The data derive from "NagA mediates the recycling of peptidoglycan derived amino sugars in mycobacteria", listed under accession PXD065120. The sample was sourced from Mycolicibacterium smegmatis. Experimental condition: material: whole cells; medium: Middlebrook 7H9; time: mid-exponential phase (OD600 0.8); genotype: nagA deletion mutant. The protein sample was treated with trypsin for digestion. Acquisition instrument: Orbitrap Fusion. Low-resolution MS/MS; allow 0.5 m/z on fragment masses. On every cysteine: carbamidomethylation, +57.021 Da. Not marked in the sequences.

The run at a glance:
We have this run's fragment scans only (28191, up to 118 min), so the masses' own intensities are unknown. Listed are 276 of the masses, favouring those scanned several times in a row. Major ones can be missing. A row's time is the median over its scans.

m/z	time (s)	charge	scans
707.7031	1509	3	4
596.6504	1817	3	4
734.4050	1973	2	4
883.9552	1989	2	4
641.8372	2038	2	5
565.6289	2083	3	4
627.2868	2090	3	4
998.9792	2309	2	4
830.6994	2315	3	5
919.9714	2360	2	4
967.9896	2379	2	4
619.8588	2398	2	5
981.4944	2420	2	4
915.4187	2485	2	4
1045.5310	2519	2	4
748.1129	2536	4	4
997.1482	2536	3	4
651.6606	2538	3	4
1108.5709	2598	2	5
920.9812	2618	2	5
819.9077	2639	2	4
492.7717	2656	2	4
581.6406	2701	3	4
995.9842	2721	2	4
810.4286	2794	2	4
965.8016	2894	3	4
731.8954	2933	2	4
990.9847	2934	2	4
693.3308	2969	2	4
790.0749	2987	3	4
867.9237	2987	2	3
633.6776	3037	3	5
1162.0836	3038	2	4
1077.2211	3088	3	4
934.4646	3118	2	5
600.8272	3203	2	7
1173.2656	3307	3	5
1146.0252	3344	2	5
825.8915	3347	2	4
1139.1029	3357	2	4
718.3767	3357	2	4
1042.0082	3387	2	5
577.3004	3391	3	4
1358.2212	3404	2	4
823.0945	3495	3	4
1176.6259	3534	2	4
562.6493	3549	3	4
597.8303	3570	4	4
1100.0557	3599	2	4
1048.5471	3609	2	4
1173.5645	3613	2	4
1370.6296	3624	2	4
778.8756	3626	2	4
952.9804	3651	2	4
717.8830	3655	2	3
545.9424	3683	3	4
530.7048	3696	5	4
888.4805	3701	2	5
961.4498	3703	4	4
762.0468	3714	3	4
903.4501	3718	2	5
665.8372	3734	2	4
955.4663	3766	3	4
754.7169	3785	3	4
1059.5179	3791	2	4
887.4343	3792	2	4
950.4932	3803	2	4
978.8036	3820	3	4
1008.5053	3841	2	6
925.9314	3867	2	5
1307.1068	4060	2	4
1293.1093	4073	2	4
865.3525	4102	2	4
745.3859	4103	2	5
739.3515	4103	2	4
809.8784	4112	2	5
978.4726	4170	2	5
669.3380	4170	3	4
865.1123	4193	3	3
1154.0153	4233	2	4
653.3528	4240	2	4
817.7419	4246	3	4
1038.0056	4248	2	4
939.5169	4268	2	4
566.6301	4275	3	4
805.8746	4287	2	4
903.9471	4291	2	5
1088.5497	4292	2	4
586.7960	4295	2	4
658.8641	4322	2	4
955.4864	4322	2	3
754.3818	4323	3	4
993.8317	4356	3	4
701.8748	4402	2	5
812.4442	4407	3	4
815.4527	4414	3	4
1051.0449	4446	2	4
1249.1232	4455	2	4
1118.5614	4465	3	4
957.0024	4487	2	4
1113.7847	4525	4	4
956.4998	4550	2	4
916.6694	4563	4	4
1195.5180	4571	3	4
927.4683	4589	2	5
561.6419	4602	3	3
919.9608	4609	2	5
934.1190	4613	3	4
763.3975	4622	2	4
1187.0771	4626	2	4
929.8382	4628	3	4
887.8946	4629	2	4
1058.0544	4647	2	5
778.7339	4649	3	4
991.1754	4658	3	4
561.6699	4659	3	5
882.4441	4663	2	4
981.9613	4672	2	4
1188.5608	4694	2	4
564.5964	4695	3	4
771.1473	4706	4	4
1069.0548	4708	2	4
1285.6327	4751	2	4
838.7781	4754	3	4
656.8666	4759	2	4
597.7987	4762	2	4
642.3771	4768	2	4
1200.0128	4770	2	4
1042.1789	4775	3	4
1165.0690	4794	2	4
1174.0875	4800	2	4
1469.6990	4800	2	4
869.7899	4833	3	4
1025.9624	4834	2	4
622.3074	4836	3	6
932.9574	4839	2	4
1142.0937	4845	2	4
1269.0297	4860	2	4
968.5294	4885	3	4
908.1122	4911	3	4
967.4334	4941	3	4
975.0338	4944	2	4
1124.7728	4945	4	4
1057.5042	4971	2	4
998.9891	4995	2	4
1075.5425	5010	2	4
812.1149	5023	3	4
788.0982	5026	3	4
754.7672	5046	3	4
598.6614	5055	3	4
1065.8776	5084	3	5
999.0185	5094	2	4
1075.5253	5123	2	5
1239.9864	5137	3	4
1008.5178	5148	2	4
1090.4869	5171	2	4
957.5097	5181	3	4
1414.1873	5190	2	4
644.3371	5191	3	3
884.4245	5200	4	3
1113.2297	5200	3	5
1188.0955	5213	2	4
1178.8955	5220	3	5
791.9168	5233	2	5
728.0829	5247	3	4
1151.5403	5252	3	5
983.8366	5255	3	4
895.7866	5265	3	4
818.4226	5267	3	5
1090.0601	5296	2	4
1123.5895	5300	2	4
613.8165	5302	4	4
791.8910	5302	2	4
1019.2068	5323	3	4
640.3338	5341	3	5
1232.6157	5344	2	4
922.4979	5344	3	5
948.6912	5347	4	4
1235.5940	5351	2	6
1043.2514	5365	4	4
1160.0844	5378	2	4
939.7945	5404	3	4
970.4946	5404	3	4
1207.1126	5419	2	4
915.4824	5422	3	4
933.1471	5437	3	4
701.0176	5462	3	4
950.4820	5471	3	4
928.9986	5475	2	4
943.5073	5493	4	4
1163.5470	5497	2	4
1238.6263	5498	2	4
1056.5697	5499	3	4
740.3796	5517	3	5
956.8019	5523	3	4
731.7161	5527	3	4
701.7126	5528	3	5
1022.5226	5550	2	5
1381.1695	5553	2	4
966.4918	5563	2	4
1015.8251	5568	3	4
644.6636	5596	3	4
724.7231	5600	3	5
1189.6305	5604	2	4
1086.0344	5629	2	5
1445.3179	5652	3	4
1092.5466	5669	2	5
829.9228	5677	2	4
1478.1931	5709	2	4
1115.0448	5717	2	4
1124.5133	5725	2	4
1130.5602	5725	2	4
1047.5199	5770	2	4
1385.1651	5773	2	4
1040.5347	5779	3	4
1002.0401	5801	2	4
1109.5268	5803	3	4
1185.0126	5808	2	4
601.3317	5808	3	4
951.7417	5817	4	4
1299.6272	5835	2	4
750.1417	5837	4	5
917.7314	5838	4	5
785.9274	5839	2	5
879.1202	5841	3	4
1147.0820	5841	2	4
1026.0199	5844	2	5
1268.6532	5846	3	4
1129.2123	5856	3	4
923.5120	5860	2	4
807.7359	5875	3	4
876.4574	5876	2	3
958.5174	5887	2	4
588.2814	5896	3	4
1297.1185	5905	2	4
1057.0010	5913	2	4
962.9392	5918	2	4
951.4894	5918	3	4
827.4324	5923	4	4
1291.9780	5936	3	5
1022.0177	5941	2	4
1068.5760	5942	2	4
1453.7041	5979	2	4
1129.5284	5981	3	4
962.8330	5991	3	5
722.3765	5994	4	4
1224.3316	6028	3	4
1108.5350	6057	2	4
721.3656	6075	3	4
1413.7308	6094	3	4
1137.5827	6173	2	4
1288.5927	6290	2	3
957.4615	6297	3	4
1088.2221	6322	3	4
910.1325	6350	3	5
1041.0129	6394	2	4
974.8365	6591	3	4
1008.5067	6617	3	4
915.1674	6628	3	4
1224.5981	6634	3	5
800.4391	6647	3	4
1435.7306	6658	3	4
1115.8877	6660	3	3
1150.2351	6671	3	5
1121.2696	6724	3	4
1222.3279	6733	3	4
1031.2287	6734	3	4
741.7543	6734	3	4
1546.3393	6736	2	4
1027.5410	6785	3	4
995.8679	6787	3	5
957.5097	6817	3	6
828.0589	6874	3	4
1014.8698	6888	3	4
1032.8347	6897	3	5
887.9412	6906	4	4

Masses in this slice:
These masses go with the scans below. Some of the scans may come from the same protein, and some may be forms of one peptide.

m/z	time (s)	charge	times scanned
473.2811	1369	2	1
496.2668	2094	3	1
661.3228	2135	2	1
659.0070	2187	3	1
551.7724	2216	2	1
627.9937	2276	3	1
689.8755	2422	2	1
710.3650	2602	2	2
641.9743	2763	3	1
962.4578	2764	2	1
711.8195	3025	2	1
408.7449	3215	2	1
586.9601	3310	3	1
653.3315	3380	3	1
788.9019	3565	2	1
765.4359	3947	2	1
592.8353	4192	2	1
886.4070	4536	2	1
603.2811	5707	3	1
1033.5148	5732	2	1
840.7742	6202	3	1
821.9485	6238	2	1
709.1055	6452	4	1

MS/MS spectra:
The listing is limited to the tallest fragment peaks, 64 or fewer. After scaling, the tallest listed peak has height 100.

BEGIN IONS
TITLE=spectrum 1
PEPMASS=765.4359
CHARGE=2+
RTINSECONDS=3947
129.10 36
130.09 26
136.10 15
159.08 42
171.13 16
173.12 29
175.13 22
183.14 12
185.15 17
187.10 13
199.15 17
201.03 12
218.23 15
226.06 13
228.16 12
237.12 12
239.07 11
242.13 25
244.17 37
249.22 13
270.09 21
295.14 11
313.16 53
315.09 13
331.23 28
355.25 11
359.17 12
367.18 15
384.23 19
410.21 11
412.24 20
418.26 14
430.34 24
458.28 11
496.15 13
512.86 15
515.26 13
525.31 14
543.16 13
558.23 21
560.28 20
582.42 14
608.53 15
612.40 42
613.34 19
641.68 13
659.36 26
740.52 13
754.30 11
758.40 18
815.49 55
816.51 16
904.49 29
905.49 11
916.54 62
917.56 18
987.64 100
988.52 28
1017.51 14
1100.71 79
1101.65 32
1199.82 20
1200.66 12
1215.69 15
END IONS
Rank 1: TASAVIATGVVGGLASR 0.99
From: Tryptophan-rich sensory protein (MSMEG_1131, A0QRI7)
Marked peaks:
y1: 175.13
y6: 560.28
y7: 659.36
y8: 758.40
y9: 815.49
y10: 916.54
y11: 987.64
y12: 1100.71
y13: 1199.82
b2: 173.12
b4: 331.23
b5: 430.34
y2-18: 244.17
b3-18: 242.13
b4-18: 313.16
b5-18: 412.24
b6-18: 525.31
a6: 515.26
y9 isotope: 816.51
y10 isotope: 917.56
y11 isotope: 988.52
y12 isotope: 1101.65
y13 isotope: 1200.66

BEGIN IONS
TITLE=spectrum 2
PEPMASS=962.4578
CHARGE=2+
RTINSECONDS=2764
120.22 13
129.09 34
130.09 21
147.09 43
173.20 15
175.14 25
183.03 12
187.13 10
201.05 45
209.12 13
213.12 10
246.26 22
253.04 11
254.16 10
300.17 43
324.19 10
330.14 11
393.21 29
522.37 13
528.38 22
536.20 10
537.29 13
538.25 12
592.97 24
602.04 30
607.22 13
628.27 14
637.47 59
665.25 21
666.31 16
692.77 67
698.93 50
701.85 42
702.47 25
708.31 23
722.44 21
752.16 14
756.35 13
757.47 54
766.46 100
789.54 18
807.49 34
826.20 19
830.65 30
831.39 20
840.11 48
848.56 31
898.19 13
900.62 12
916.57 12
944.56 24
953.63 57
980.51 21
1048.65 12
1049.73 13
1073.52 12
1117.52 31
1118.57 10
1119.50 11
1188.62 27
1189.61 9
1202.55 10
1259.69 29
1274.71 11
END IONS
Rank 1: EAVLDHAAHEEAEEFVK 0.99
From: Hemerythrin HHE cation binding region (MSMEG_2415, A0QV17)
Marked peaks:
y1: 147.09
y2: 246.26
y3: 393.21
y4: 522.37
y6: 722.44
y8: 980.51
y9: 1117.52
y10: 1188.62
y11: 1259.69
y12^2+: 698.93
y13^2+: 756.35
y16^2+: 898.19
b2: 201.05
b3: 300.17
b5: 528.38
b6: 665.25
b8: 807.49
b9: 944.56
b10: 1073.52
b11: 1202.55
b11^2+: 602.04
b13^2+: 701.85
b14^2+: 766.46
b15^2+: 840.11
y1-18: 129.09
b2-18: 183.03
b8-18: 789.54
a2: 173.20
a7: 708.31
b12^2+ or a6: 637.47
precursor-18^2+: 953.63
Imm-F: 120.22
y9 isotope: 1118.57
y10 isotope: 1189.61

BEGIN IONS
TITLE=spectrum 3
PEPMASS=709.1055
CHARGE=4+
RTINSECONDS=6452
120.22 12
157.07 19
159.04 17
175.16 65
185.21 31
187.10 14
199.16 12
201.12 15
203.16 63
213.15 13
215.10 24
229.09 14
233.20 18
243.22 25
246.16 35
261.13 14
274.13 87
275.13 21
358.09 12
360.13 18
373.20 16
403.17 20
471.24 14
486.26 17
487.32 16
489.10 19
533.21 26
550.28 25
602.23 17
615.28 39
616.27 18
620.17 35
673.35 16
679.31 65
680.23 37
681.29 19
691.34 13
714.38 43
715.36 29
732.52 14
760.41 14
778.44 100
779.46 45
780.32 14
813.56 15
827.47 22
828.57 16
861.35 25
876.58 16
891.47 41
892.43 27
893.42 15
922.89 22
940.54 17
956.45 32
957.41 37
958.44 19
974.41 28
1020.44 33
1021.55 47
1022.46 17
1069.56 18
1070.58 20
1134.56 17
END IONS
Rank 1: FLTDQHNLIKDLFEEVLSASGDDAR 0.90
From: Hemerythrin HHE cation binding region (MSMEG_2415, A0QV17)
Marked peaks:
y1: 175.16
y2: 246.16
y5: 533.21
y6: 620.17
y7: 691.34
y8: 778.44
y9: 891.47
y16^2+: 876.58
b2: 261.13
y6-18: 602.23
y7-18: 673.35
b2-18: 243.22
a2: 233.20
y8 isotope: 779.46
y9 isotope: 892.43

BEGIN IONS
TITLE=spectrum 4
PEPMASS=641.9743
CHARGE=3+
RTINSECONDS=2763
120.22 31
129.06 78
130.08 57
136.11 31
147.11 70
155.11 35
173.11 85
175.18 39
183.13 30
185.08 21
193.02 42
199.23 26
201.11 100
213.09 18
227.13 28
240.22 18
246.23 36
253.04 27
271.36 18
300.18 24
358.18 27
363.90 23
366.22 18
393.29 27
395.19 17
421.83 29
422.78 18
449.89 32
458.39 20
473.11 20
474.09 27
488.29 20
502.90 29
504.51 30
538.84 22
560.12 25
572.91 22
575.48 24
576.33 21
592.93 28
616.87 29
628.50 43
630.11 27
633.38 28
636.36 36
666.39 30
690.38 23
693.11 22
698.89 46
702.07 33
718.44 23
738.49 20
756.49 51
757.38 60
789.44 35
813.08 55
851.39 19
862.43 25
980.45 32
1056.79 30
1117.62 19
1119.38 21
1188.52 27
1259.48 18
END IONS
Same neutral mass as scan 2, in a different charge state and at about the same time. Shared peaks include that scan's y2, y3, y8, y9, y10, y11, y12^2+ and y13^2+.
Rank 1: EAVLDHAAHEEAEEFVK 0.99
From: Hemerythrin HHE cation binding region (MSMEG_2415, A0QV17)
Marked peaks:
y1: 147.11
y2: 246.23
y3: 393.29
y7: 851.39
y8: 980.45
y9: 1117.62
y10: 1188.52
y11: 1259.48
y11^2+: 630.11
y12^2+: 698.89
y13^2+: 756.49
y14^2+: 813.08
y15^2+: 862.43
y15^3+: 575.48
b2: 201.11
b3: 300.18
b9^2+: 473.11
b13^2+: 702.07
y1-18: 129.06
y5-18: 633.38
b2-18: 183.13
b7-18: 718.44
b12-18^2+: 628.50
b13-18^2+: 693.11
b14-18^2+: 757.38
a2: 173.11
b4-18 or b8-18^2+: 395.19
precursor-18^3+: 636.36
Imm-F: 120.22

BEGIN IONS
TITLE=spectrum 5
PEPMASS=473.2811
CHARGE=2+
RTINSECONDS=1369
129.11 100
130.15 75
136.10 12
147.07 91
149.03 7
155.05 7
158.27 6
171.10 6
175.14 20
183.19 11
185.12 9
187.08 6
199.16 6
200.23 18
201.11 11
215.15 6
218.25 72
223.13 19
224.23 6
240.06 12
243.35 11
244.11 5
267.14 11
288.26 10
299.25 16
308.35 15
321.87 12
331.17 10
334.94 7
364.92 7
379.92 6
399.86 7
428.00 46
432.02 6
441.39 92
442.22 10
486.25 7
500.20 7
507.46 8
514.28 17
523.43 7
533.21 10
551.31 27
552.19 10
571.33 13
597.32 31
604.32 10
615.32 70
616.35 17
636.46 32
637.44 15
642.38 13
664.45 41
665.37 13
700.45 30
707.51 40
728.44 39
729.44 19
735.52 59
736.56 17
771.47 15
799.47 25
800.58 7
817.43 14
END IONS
Rank 1: M(ox)RPITLAK 0.99
From: Tryptophan-rich sensory protein (MSMEG_1131, A0QRI7)
Marked peaks:
y1: 147.07
y2: 218.25
y3: 331.17
y6: 642.38
y6^2+: 321.87
y7^2+: 399.86
b4: 514.28
b5: 615.32
b5^2+: 308.35
b6: 728.44
b7: 799.47
y1-18: 129.11
y2-18: 200.23
b5-18: 597.32
a4: 486.25
a6: 700.45
a7: 771.47
b5 isotope: 616.35
b6 isotope: 729.44
b7 isotope: 800.58

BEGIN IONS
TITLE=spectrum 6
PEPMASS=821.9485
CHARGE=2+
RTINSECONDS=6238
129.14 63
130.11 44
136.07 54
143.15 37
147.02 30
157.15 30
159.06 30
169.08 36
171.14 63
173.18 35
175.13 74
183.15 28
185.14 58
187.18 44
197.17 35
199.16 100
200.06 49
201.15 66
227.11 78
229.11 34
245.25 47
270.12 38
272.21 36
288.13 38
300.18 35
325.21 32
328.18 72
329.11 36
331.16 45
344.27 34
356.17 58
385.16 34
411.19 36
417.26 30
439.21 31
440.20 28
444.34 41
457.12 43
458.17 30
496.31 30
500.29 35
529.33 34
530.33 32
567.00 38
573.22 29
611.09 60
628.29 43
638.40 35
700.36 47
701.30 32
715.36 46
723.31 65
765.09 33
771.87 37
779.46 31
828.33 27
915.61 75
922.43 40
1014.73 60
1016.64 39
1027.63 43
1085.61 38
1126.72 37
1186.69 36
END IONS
Rank 1: TPEETAVSIAAEIIAK 0.99
From: Xanthine dehydrogenase (MSMEG_0743, A0QQG1)
Marked peaks:
y1: 147.02
y3: 331.16
y4: 444.34
y5: 573.22
y7: 715.36
y8: 828.33
y9: 915.61
y10: 1014.73
y11: 1085.61
y12: 1186.69
b2: 199.16
b3: 328.18
b4: 457.12
y1-18: 129.14
b4-18: 439.21
a2: 171.14
a3: 300.18

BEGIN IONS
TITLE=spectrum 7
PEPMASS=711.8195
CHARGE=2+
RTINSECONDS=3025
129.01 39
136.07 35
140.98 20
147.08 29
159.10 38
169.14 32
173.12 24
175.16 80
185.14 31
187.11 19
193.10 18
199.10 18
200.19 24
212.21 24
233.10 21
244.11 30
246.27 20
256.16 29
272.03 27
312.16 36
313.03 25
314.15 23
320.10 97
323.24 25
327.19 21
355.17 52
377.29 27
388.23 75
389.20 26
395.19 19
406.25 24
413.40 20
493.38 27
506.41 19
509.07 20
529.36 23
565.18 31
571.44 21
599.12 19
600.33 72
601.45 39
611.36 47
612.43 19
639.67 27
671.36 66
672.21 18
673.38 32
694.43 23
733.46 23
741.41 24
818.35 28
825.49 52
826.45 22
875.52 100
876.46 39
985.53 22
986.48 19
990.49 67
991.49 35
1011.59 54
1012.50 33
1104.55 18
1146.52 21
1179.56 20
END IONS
Rank 1: no confident match

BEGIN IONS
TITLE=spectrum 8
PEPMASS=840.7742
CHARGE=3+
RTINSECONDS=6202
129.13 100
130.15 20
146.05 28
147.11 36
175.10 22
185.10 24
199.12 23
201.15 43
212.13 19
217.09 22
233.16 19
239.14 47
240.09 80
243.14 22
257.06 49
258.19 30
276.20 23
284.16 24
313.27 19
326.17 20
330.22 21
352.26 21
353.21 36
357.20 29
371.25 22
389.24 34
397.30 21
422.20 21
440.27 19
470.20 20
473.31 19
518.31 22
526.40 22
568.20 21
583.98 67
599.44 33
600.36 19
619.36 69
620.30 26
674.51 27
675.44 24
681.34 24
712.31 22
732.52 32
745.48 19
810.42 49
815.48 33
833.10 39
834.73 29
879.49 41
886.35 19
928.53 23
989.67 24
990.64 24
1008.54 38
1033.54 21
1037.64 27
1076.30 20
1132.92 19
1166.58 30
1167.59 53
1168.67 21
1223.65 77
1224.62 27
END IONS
Rank 1: QQLSELEKLDIGSAEFITELEK 0.99
From: Hemerythrin HHE cation binding region (MSMEG_2415, A0QV17)
Marked peaks:
y1: 147.11
y2: 276.20
y3: 389.24
y4: 518.31
y5: 619.36
y6: 732.52
y7: 879.49
y8: 1008.54
y10: 1166.58
y11: 1223.65
y19^2+: 1076.30
y20^2+: 1132.92
b2: 257.06
y1-18: 129.13
y3-18: 371.25
b2-18: 239.14
b2-17: 240.09
b3-18: 352.26
b3-17: 353.21
b5-18: 568.20
b6-18: 681.34
b7-18: 810.42
b10-17: 1167.59
a8: 928.53
b4-17 or y7^2+: 440.27
precursor-18^3+: 834.73
y5 isotope: 620.30
b10-17 isotope: 1168.67
y11 isotope: 1224.62

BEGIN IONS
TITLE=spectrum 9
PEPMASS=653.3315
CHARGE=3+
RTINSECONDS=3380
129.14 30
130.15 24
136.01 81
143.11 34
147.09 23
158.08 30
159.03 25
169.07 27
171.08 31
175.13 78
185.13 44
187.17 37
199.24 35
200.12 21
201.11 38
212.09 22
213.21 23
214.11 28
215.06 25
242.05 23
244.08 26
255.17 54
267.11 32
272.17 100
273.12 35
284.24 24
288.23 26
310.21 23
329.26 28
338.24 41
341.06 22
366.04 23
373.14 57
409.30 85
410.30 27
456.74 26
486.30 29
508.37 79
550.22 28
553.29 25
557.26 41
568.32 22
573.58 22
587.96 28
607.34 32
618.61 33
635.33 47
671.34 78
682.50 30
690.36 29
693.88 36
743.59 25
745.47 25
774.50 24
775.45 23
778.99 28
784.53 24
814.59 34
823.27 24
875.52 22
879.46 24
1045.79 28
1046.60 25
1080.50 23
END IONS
Rank 1: (pyro)-QLLAVHETAEEM(ox)VVHPR 0.99
From: Hemerythrin HHE cation binding region (MSMEG_2415, A0QV17)
Marked peaks:
y1: 175.13
y2: 272.17
y5: 607.34
b3: 338.24
b7: 774.50
b8: 875.52
a3: 310.21
y3 or b4: 409.30
y4 or b5: 508.37

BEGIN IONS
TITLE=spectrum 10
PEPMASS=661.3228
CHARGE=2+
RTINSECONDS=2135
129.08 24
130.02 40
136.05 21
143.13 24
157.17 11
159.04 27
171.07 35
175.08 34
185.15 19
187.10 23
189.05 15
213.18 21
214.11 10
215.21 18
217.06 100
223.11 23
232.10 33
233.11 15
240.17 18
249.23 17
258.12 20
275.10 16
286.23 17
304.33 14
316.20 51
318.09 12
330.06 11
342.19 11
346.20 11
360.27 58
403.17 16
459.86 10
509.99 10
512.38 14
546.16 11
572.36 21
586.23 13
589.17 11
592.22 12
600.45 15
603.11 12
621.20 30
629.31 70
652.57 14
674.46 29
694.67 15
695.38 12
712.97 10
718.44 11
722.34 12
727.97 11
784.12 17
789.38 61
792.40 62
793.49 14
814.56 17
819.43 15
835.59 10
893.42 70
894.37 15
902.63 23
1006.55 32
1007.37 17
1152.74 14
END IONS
Rank 1: SEVLTYGPDGQR 0.99
From: Xanthine dehydrogenase (MSMEG_0743, A0QQG1)
Marked peaks:
y1: 175.08
y3: 360.27
y5: 572.36
y6: 629.31
y7: 792.40
y8: 893.42
y9: 1006.55
b2: 217.06
b3: 316.20
y1-18: 157.17
y2-17: 286.23
y3-18: 342.19
b5-18: 512.38
a2: 189.05
a8: 819.43
precursor-18^2+: 652.57
Imm-Y: 136.05
y7 isotope: 793.49
y8 isotope: 894.37
y9 isotope: 1007.37

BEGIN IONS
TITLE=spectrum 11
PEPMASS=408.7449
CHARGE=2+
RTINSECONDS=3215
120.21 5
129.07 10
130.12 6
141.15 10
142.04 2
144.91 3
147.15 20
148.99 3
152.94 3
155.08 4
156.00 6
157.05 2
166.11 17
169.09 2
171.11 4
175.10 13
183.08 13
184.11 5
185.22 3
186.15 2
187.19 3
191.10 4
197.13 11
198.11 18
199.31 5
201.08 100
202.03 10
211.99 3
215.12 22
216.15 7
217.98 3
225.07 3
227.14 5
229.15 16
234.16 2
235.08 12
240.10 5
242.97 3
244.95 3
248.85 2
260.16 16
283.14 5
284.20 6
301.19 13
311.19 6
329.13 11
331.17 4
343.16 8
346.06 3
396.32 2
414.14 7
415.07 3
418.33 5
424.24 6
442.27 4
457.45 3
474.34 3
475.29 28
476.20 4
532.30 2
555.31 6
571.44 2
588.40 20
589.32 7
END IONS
Rank 1: DLIGSALK 0.99
From: Hemerythrin HHE cation binding region (MSMEG_2415, A0QV17)
Marked peaks:
y1: 147.15
y2: 260.16
y3: 331.17
y4: 418.33
y5: 475.29
y6: 588.40
b2: 229.15
y1-18: 129.07
a2: 201.08
y5 isotope: 476.20
y6 isotope: 589.32

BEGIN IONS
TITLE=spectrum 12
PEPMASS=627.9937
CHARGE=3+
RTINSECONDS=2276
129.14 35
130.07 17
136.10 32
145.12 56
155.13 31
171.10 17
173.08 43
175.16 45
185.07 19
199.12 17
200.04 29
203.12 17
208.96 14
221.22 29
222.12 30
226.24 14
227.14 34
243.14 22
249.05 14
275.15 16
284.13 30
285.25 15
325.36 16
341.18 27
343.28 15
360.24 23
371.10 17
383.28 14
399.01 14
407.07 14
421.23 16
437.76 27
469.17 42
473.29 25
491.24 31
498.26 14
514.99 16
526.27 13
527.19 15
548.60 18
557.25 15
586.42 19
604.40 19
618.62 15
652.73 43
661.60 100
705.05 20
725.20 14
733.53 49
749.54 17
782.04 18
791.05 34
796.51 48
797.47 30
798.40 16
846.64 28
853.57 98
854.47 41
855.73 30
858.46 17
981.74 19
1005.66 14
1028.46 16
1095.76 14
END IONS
Rank 1: ATEDGSPENKGPLLINAR 0.99
From: Abasic site processing protein (MSMEG_1891, A0QTL9)
Marked peaks:
y1: 175.16
y3: 360.24
y4: 473.29
y5: 586.42
y7: 796.51
y8: 853.57
y9: 981.74
y9^2+: 491.24
y10: 1095.76
y10^2+: 548.60
y12^2+: 661.60
y13^2+: 705.05
y14^2+: 733.53
y15^2+: 791.05
y16^2+: 855.73
b2: 173.08
y3-17: 343.28
b2-18: 155.13
b3-18: 284.13
a2: 145.12
y7^2+ or b4-18: 399.01
y7 isotope: 797.47

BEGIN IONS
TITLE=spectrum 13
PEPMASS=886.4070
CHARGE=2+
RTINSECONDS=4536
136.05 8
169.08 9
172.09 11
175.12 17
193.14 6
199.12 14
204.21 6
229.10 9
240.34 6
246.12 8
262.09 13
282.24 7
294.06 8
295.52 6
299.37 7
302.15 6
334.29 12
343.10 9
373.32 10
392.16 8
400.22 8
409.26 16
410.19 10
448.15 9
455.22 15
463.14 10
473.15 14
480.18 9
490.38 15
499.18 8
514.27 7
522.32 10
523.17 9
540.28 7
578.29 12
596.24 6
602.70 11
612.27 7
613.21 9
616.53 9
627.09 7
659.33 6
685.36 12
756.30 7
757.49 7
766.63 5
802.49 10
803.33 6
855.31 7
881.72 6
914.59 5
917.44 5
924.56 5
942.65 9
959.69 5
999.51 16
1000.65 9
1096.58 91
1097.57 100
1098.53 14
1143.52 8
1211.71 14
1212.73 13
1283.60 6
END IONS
Rank 1: NGGNM(ox)ADPGSVAYLFSR 0.99
From: Probable transcriptional regulatory protein MSMEG_2940/MSMEI_2866 (MSMEG_2940, A0QWH1)
Marked peaks:
y1: 175.12
y2: 262.09
y3: 409.26
y4: 522.32
y5: 685.36
y8: 942.65
y9: 999.51
y10: 1096.58
y11: 1211.71
b2: 172.09
b3: 229.10
b4: 343.10
b10: 917.44
y3-17: 392.16
y8-18: 924.56
b5-17: 473.15
b7-17: 659.33
Imm-Y: 136.05
y9 isotope: 1000.65
y11 isotope: 1212.73

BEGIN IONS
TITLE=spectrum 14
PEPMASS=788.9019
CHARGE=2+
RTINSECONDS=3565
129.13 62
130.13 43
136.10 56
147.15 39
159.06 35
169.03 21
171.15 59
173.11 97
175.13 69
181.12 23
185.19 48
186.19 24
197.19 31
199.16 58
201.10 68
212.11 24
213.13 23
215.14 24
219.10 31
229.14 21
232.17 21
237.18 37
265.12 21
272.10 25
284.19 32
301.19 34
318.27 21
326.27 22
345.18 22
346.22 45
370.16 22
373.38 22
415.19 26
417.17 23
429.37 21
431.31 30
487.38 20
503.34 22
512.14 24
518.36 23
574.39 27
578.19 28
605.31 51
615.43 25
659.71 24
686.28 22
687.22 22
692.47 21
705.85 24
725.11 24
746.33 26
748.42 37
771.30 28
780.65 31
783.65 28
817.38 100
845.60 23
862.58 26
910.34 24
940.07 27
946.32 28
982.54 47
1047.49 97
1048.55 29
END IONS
Rank 1: VVFAITEPDAGSNTR 0.99
From: Acyl-CoA dehydrogenase fadE12 (MSMEG_0338, A0QPB3)
Marked peaks:
y1: 175.13
y6: 605.31
y8: 817.38
y9: 946.32
y10: 1047.49
b2: 199.16
b3: 346.22
b4: 417.17
b2-18: 181.12
a2: 171.15
a3: 318.27
y10 isotope: 1048.55

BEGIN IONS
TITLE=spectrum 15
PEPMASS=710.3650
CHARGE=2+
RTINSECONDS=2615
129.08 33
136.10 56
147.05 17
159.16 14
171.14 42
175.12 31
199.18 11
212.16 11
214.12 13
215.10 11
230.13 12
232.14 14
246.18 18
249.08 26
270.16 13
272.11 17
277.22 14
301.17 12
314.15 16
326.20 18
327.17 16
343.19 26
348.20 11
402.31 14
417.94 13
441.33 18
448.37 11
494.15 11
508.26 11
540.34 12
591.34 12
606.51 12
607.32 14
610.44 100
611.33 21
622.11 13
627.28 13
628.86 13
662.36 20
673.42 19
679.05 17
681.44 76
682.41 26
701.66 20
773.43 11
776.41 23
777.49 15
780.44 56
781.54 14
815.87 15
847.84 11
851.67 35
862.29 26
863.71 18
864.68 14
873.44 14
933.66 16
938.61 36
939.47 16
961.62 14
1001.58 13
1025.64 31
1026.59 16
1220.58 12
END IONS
Rank 1: YLAAQAEAGAIDAR 0.90; else GSSYSSAVAPGLPAR 0.05
From: Xanthine dehydrogenase (MSMEG_0743, A0QQG1)
Marked peaks (first sequence):
y1: 175.12
y2: 246.18
y7: 673.42
y9: 873.44
y10: 1001.58
y13^2+: 628.86
b2: 277.22
b3: 348.20
y3-18: 343.19
a2: 249.08
precursor-18^2+: 701.66

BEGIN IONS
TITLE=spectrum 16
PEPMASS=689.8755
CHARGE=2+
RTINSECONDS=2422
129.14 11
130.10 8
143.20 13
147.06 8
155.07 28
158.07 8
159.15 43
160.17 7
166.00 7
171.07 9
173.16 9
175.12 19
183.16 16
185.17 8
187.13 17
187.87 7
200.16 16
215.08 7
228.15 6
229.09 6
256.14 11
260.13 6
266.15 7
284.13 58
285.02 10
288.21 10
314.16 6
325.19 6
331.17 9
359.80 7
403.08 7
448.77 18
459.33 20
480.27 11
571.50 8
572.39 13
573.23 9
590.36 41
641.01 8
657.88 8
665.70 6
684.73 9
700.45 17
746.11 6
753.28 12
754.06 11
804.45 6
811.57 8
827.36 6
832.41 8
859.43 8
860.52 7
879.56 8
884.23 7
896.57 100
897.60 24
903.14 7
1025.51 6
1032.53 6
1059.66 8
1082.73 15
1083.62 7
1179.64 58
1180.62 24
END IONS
Rank 1: AQPGEPVQLGAGVR 0.99
From: Pyrimidine-nucleoside phosphorylase (MSMEG_1675, A0QT13)
Marked peaks:
y1: 175.12
y3: 331.17
y5: 459.33
y6: 572.39
y7: 700.45
y9: 896.57
y9^2+: 448.77
y10: 1025.51
y11: 1082.73
y12: 1179.64
y12^2+: 590.36
b2: 200.16
y1-17: 158.07
y2-18: 256.14
y3-17: 314.16
y9-17: 879.56
b2-17: 183.16
y9 isotope: 897.60
y11 isotope: 1083.62
y12 isotope: 1180.62

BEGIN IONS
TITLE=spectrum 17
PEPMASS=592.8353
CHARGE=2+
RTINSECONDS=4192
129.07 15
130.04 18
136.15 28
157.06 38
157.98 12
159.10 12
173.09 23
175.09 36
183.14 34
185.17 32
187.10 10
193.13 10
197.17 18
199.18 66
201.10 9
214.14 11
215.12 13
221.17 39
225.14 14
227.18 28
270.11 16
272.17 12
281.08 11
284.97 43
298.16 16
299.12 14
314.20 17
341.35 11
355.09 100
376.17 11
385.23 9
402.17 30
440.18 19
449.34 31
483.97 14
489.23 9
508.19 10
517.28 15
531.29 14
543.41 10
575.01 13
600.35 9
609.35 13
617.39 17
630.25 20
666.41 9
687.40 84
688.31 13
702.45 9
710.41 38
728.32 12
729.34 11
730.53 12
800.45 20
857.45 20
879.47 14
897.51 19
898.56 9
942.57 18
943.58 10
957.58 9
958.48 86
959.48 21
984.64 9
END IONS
Rank 1: LSSPIGLDLGGR 0.99
From: Xanthine dehydrogenase (MSMEG_0743, A0QQG1)
Marked peaks:
y1: 175.09
y4: 402.17
y5: 517.28
y6: 630.25
y7: 687.40
y8: 800.45
y9: 897.51
y9^2+: 449.34
y10: 984.64
b2: 201.10
b4: 385.23
y1-18: 157.06
y2-18: 214.14
y2-17: 215.12
b2-18: 183.14
b3-18: 270.11
a2: 173.09
y7 isotope: 688.31
y9 isotope: 898.56

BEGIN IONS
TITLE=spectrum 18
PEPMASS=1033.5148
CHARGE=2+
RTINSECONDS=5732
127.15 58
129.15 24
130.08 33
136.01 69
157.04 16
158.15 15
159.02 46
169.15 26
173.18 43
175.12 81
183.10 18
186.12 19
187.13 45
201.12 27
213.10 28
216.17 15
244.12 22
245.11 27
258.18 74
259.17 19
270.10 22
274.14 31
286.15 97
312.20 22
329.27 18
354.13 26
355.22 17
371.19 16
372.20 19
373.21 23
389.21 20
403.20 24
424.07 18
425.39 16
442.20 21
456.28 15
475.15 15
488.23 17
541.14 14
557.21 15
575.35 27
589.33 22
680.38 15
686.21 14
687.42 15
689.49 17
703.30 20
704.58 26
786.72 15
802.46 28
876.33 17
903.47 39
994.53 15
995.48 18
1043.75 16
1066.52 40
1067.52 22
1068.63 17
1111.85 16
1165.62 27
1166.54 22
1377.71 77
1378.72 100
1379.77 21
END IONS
Rank 1: (ac)-MADSKPKTFVQSTDDVVR 0.90; else VWSSLDPDVYTVQSVVDR as its M+1 isotope 0.05
From: Hemerythrin HHE cation binding region (MSMEG_2415, A0QV17)
Marked peaks (first sequence):
y1: 175.12
y2: 274.14
y3: 373.21
y4: 488.23
y10: 1165.62
b2: 245.11
b5: 575.35
y1-18: 157.04
y6-17: 687.42
y12-17: 1377.71
b5-18: 557.21
y10 isotope: 1166.54

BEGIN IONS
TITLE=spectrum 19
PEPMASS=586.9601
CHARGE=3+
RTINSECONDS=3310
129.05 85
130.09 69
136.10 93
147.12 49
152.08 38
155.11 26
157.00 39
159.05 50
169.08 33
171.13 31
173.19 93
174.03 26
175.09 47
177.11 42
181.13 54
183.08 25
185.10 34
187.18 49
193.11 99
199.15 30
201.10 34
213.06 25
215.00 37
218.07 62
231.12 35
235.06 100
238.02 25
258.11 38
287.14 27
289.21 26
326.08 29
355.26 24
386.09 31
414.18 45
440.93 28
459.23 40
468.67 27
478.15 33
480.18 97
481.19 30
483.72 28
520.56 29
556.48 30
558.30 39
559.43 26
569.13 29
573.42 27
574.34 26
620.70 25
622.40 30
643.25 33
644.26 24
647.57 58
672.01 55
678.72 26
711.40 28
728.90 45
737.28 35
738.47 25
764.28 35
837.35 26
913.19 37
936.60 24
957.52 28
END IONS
Rank 1: VGGGDPGGNPTLYDAIQK 0.90
From: Probable transcriptional regulatory protein MSMEG_2940/MSMEI_2866 (MSMEG_2940, A0QWH1)
Marked peaks:
y1: 147.12
y4: 459.23
y6: 737.28
b2: 157.00
b5: 386.09
b9: 711.40
a8: 569.13
a2 or y1-18: 129.05
Imm-Y: 136.10

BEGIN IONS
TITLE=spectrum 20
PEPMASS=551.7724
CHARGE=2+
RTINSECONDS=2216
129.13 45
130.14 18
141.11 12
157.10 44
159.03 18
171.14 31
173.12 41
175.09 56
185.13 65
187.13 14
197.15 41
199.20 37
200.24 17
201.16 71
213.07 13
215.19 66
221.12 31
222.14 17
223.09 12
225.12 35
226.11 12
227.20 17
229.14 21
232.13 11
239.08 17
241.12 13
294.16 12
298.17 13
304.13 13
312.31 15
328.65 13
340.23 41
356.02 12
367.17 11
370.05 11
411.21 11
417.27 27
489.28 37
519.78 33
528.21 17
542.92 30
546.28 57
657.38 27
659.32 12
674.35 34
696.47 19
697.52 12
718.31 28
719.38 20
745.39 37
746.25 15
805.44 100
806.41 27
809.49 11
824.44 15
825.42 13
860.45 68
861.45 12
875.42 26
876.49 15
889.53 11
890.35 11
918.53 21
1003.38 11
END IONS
Rank 1: ELDAQELER 0.99
From: Hemerythrin HHE cation binding region (MSMEG_2415, A0QV17)
Marked peaks:
y1: 175.09
y2: 304.13
y3: 417.27
y4: 546.28
y5: 674.35
y6: 745.39
y7: 860.45
y1-18: 157.10
b2-18: 225.12
b3-18: 340.23
b4-18: 411.21
a2: 215.19
precursor-18^2+: 542.92
y6 isotope: 746.25
y7 isotope: 861.45

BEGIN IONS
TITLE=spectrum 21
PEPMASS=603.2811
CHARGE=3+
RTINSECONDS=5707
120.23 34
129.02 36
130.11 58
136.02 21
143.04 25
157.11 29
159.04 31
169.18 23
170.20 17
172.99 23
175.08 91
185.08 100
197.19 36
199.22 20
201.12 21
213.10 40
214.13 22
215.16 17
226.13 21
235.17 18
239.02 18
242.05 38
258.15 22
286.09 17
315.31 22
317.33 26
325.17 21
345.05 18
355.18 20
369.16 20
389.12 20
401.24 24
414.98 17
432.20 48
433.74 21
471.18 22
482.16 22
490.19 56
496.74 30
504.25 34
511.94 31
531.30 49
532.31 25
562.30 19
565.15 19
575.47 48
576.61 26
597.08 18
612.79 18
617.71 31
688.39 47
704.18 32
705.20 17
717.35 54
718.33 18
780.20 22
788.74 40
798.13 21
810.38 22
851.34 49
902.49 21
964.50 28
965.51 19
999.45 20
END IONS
Rank 1: GGVMGDIDAMGVAMAAWR 0.99
From: Pyrimidine-nucleoside phosphorylase (MSMEG_1675, A0QT13)
Marked peaks:
y1: 175.08
y3: 432.20
y9^2+: 496.74
y13^2+: 704.18
y15^2+: 798.13
b4: 345.05
y1-18: 157.11
Imm-W: 159.04

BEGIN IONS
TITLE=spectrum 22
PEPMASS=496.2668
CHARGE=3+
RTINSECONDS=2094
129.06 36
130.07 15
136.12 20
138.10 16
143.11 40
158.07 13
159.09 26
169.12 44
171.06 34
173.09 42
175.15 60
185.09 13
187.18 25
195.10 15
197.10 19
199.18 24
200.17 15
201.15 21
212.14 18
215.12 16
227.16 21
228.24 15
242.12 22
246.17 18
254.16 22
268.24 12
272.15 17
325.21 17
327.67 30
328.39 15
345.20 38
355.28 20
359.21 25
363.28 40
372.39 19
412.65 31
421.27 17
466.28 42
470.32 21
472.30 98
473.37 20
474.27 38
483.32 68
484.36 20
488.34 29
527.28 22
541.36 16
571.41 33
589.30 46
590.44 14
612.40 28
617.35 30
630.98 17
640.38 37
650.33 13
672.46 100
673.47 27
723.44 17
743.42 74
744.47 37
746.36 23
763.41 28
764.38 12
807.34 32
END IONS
Rank 1: LREAGLTEEELAR 0.99
From: Xanthine dehydrogenase (MSMEG_0743, A0QQG1)
Marked peaks:
y1: 175.15
y2: 246.17
y3: 359.21
y4: 488.34
y5: 617.35
y6: 746.36
b4: 470.32
b5: 527.28
b6: 640.38
a2: 242.12

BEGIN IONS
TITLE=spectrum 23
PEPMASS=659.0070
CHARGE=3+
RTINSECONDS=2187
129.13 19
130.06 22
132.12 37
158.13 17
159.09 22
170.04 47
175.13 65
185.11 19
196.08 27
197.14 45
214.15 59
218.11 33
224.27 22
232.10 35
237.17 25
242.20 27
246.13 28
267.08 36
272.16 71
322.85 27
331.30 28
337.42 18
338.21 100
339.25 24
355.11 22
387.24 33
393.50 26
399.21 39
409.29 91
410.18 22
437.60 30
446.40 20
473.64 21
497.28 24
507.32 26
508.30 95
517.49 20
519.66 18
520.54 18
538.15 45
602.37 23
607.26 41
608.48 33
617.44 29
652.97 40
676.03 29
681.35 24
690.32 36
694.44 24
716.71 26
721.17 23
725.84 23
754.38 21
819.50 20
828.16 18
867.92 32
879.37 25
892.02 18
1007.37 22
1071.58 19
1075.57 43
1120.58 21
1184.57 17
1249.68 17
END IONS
Relative to scan 9, this peptide measures about 17.03 Da heavier. The peaks in common include scan 9's y1, y2 and y5. Moved by the same mass: that scan's b3 to 355.11.
Rank 1: QLLAVHETAEEM(ox)VVHPR 0.99
From: Hemerythrin HHE cation binding region (MSMEG_2415, A0QV17)
Marked peaks:
y1: 175.13
y2: 272.16
y3: 409.29
y4: 508.30
y5: 607.26
y6: 754.38
y10: 1184.57
y13^3+: 517.49
y15^2+: 867.92
b2: 242.20
b3: 355.11
y1-17: 158.13
b11-18^2+: 602.37
b12-18^2+: 676.03
b16-18^2+: 892.02
a2: 214.15
y8^3+ or b3-17: 338.21
precursor-18^3+: 652.97
y3 isotope: 410.18

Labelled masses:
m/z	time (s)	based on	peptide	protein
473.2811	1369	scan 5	M(ox)RPITLAK	Tryptophan-rich sensory protein (A0QRI7)
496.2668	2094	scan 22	LREAGLTEEELAR	Xanthine dehydrogenase (A0QQG1)
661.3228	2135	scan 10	SEVLTYGPDGQR	Xanthine dehydrogenase (A0QQG1)
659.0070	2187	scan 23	QLLAVHETAEEM(ox)VVHPR	Hemerythrin HHE cation binding region (A0QV17)
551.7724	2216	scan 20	ELDAQELER	Hemerythrin HHE cation binding region (A0QV17)
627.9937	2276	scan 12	ATEDGSPENKGPLLINAR	Abasic site processing protein (A0QTL9)
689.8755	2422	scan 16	AQPGEPVQLGAGVR	Pyrimidine-nucleoside phosphorylase (A0QT13)
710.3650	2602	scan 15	YLAAQAEAGAIDAR	Xanthine dehydrogenase (A0QQG1)
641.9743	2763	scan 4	EAVLDHAAHEEAEEFVK	Hemerythrin HHE cation binding region (A0QV17)
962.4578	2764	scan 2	EAVLDHAAHEEAEEFVK	Hemerythrin HHE cation binding region (A0QV17)
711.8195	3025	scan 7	unlabelled	-
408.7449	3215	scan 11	DLIGSALK	Hemerythrin HHE cation binding region (A0QV17)
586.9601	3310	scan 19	VGGGDPGGNPTLYDAIQK	MSMEG_2940
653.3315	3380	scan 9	(pyro)-QLLAVHETAEEM(ox)VVHPR	Hemerythrin HHE cation binding region (A0QV17)
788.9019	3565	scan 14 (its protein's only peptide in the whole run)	VVFAITEPDAGSNTR	Acyl-CoA dehydrogenase fadE12 (A0QPB3) (rests on one peptide)
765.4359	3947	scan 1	TASAVIATGVVGGLASR	Tryptophan-rich sensory protein (A0QRI7)
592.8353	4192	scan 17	LSSPIGLDLGGR	Xanthine dehydrogenase (A0QQG1)
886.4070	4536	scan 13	NGGNM(ox)ADPGSVAYLFSR	MSMEG_2940
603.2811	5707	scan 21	GGVMGDIDAMGVAMAAWR	Pyrimidine-nucleoside phosphorylase (A0QT13)
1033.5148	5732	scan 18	(ac)-MADSKPKTFVQSTDDVVR	Hemerythrin HHE cation binding region (A0QV17)
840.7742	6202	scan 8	QQLSELEKLDIGSAEFITELEK	Hemerythrin HHE cation binding region (A0QV17)
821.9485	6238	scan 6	TPEETAVSIAAEIIAK	Xanthine dehydrogenase (A0QQG1)
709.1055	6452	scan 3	FLTDQHNLIKDLFEEVLSASGDDAR	Hemerythrin HHE cation binding region (A0QV17)

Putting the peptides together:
- Scans 1 and 5: 2 peptides of Tryptophan-rich sensory protein (MSMEG_1131, A0QRI7). These scans cover residues 1-25 of its 161 residues.
- Scans 2, 3, 4, 8, 9, 11, 18, 20 and 23: 7 peptides of Hemerythrin HHE cation binding region (MSMEG_2415, A0QV17). These scans cover residues 1-43, 52-68, 92-113, 116-132, 136-144 and 185-192 of its 192 residues.
- Scans 6, 10, 15, 17 and 22: 5 peptides of Xanthine dehydrogenase (MSMEG_0743, A0QQG1). These scans cover residues 178-189, 259-272 and 317-357 of its 386 residues.
- Scans 13 and 19: 2 peptides of Probable transcriptional regulatory protein MSMEG_2940/MSMEI_2866 (MSMEG_2940, A0QWH1). These scans cover residues 38-55 and 121-137 of its 251 residues.
- Scans 16 and 21: 2 peptides of Pyrimidine-nucleoside phosphorylase (MSMEG_1675, A0QT13). These scans cover residues 322-339 and 345-358 of its 413 residues.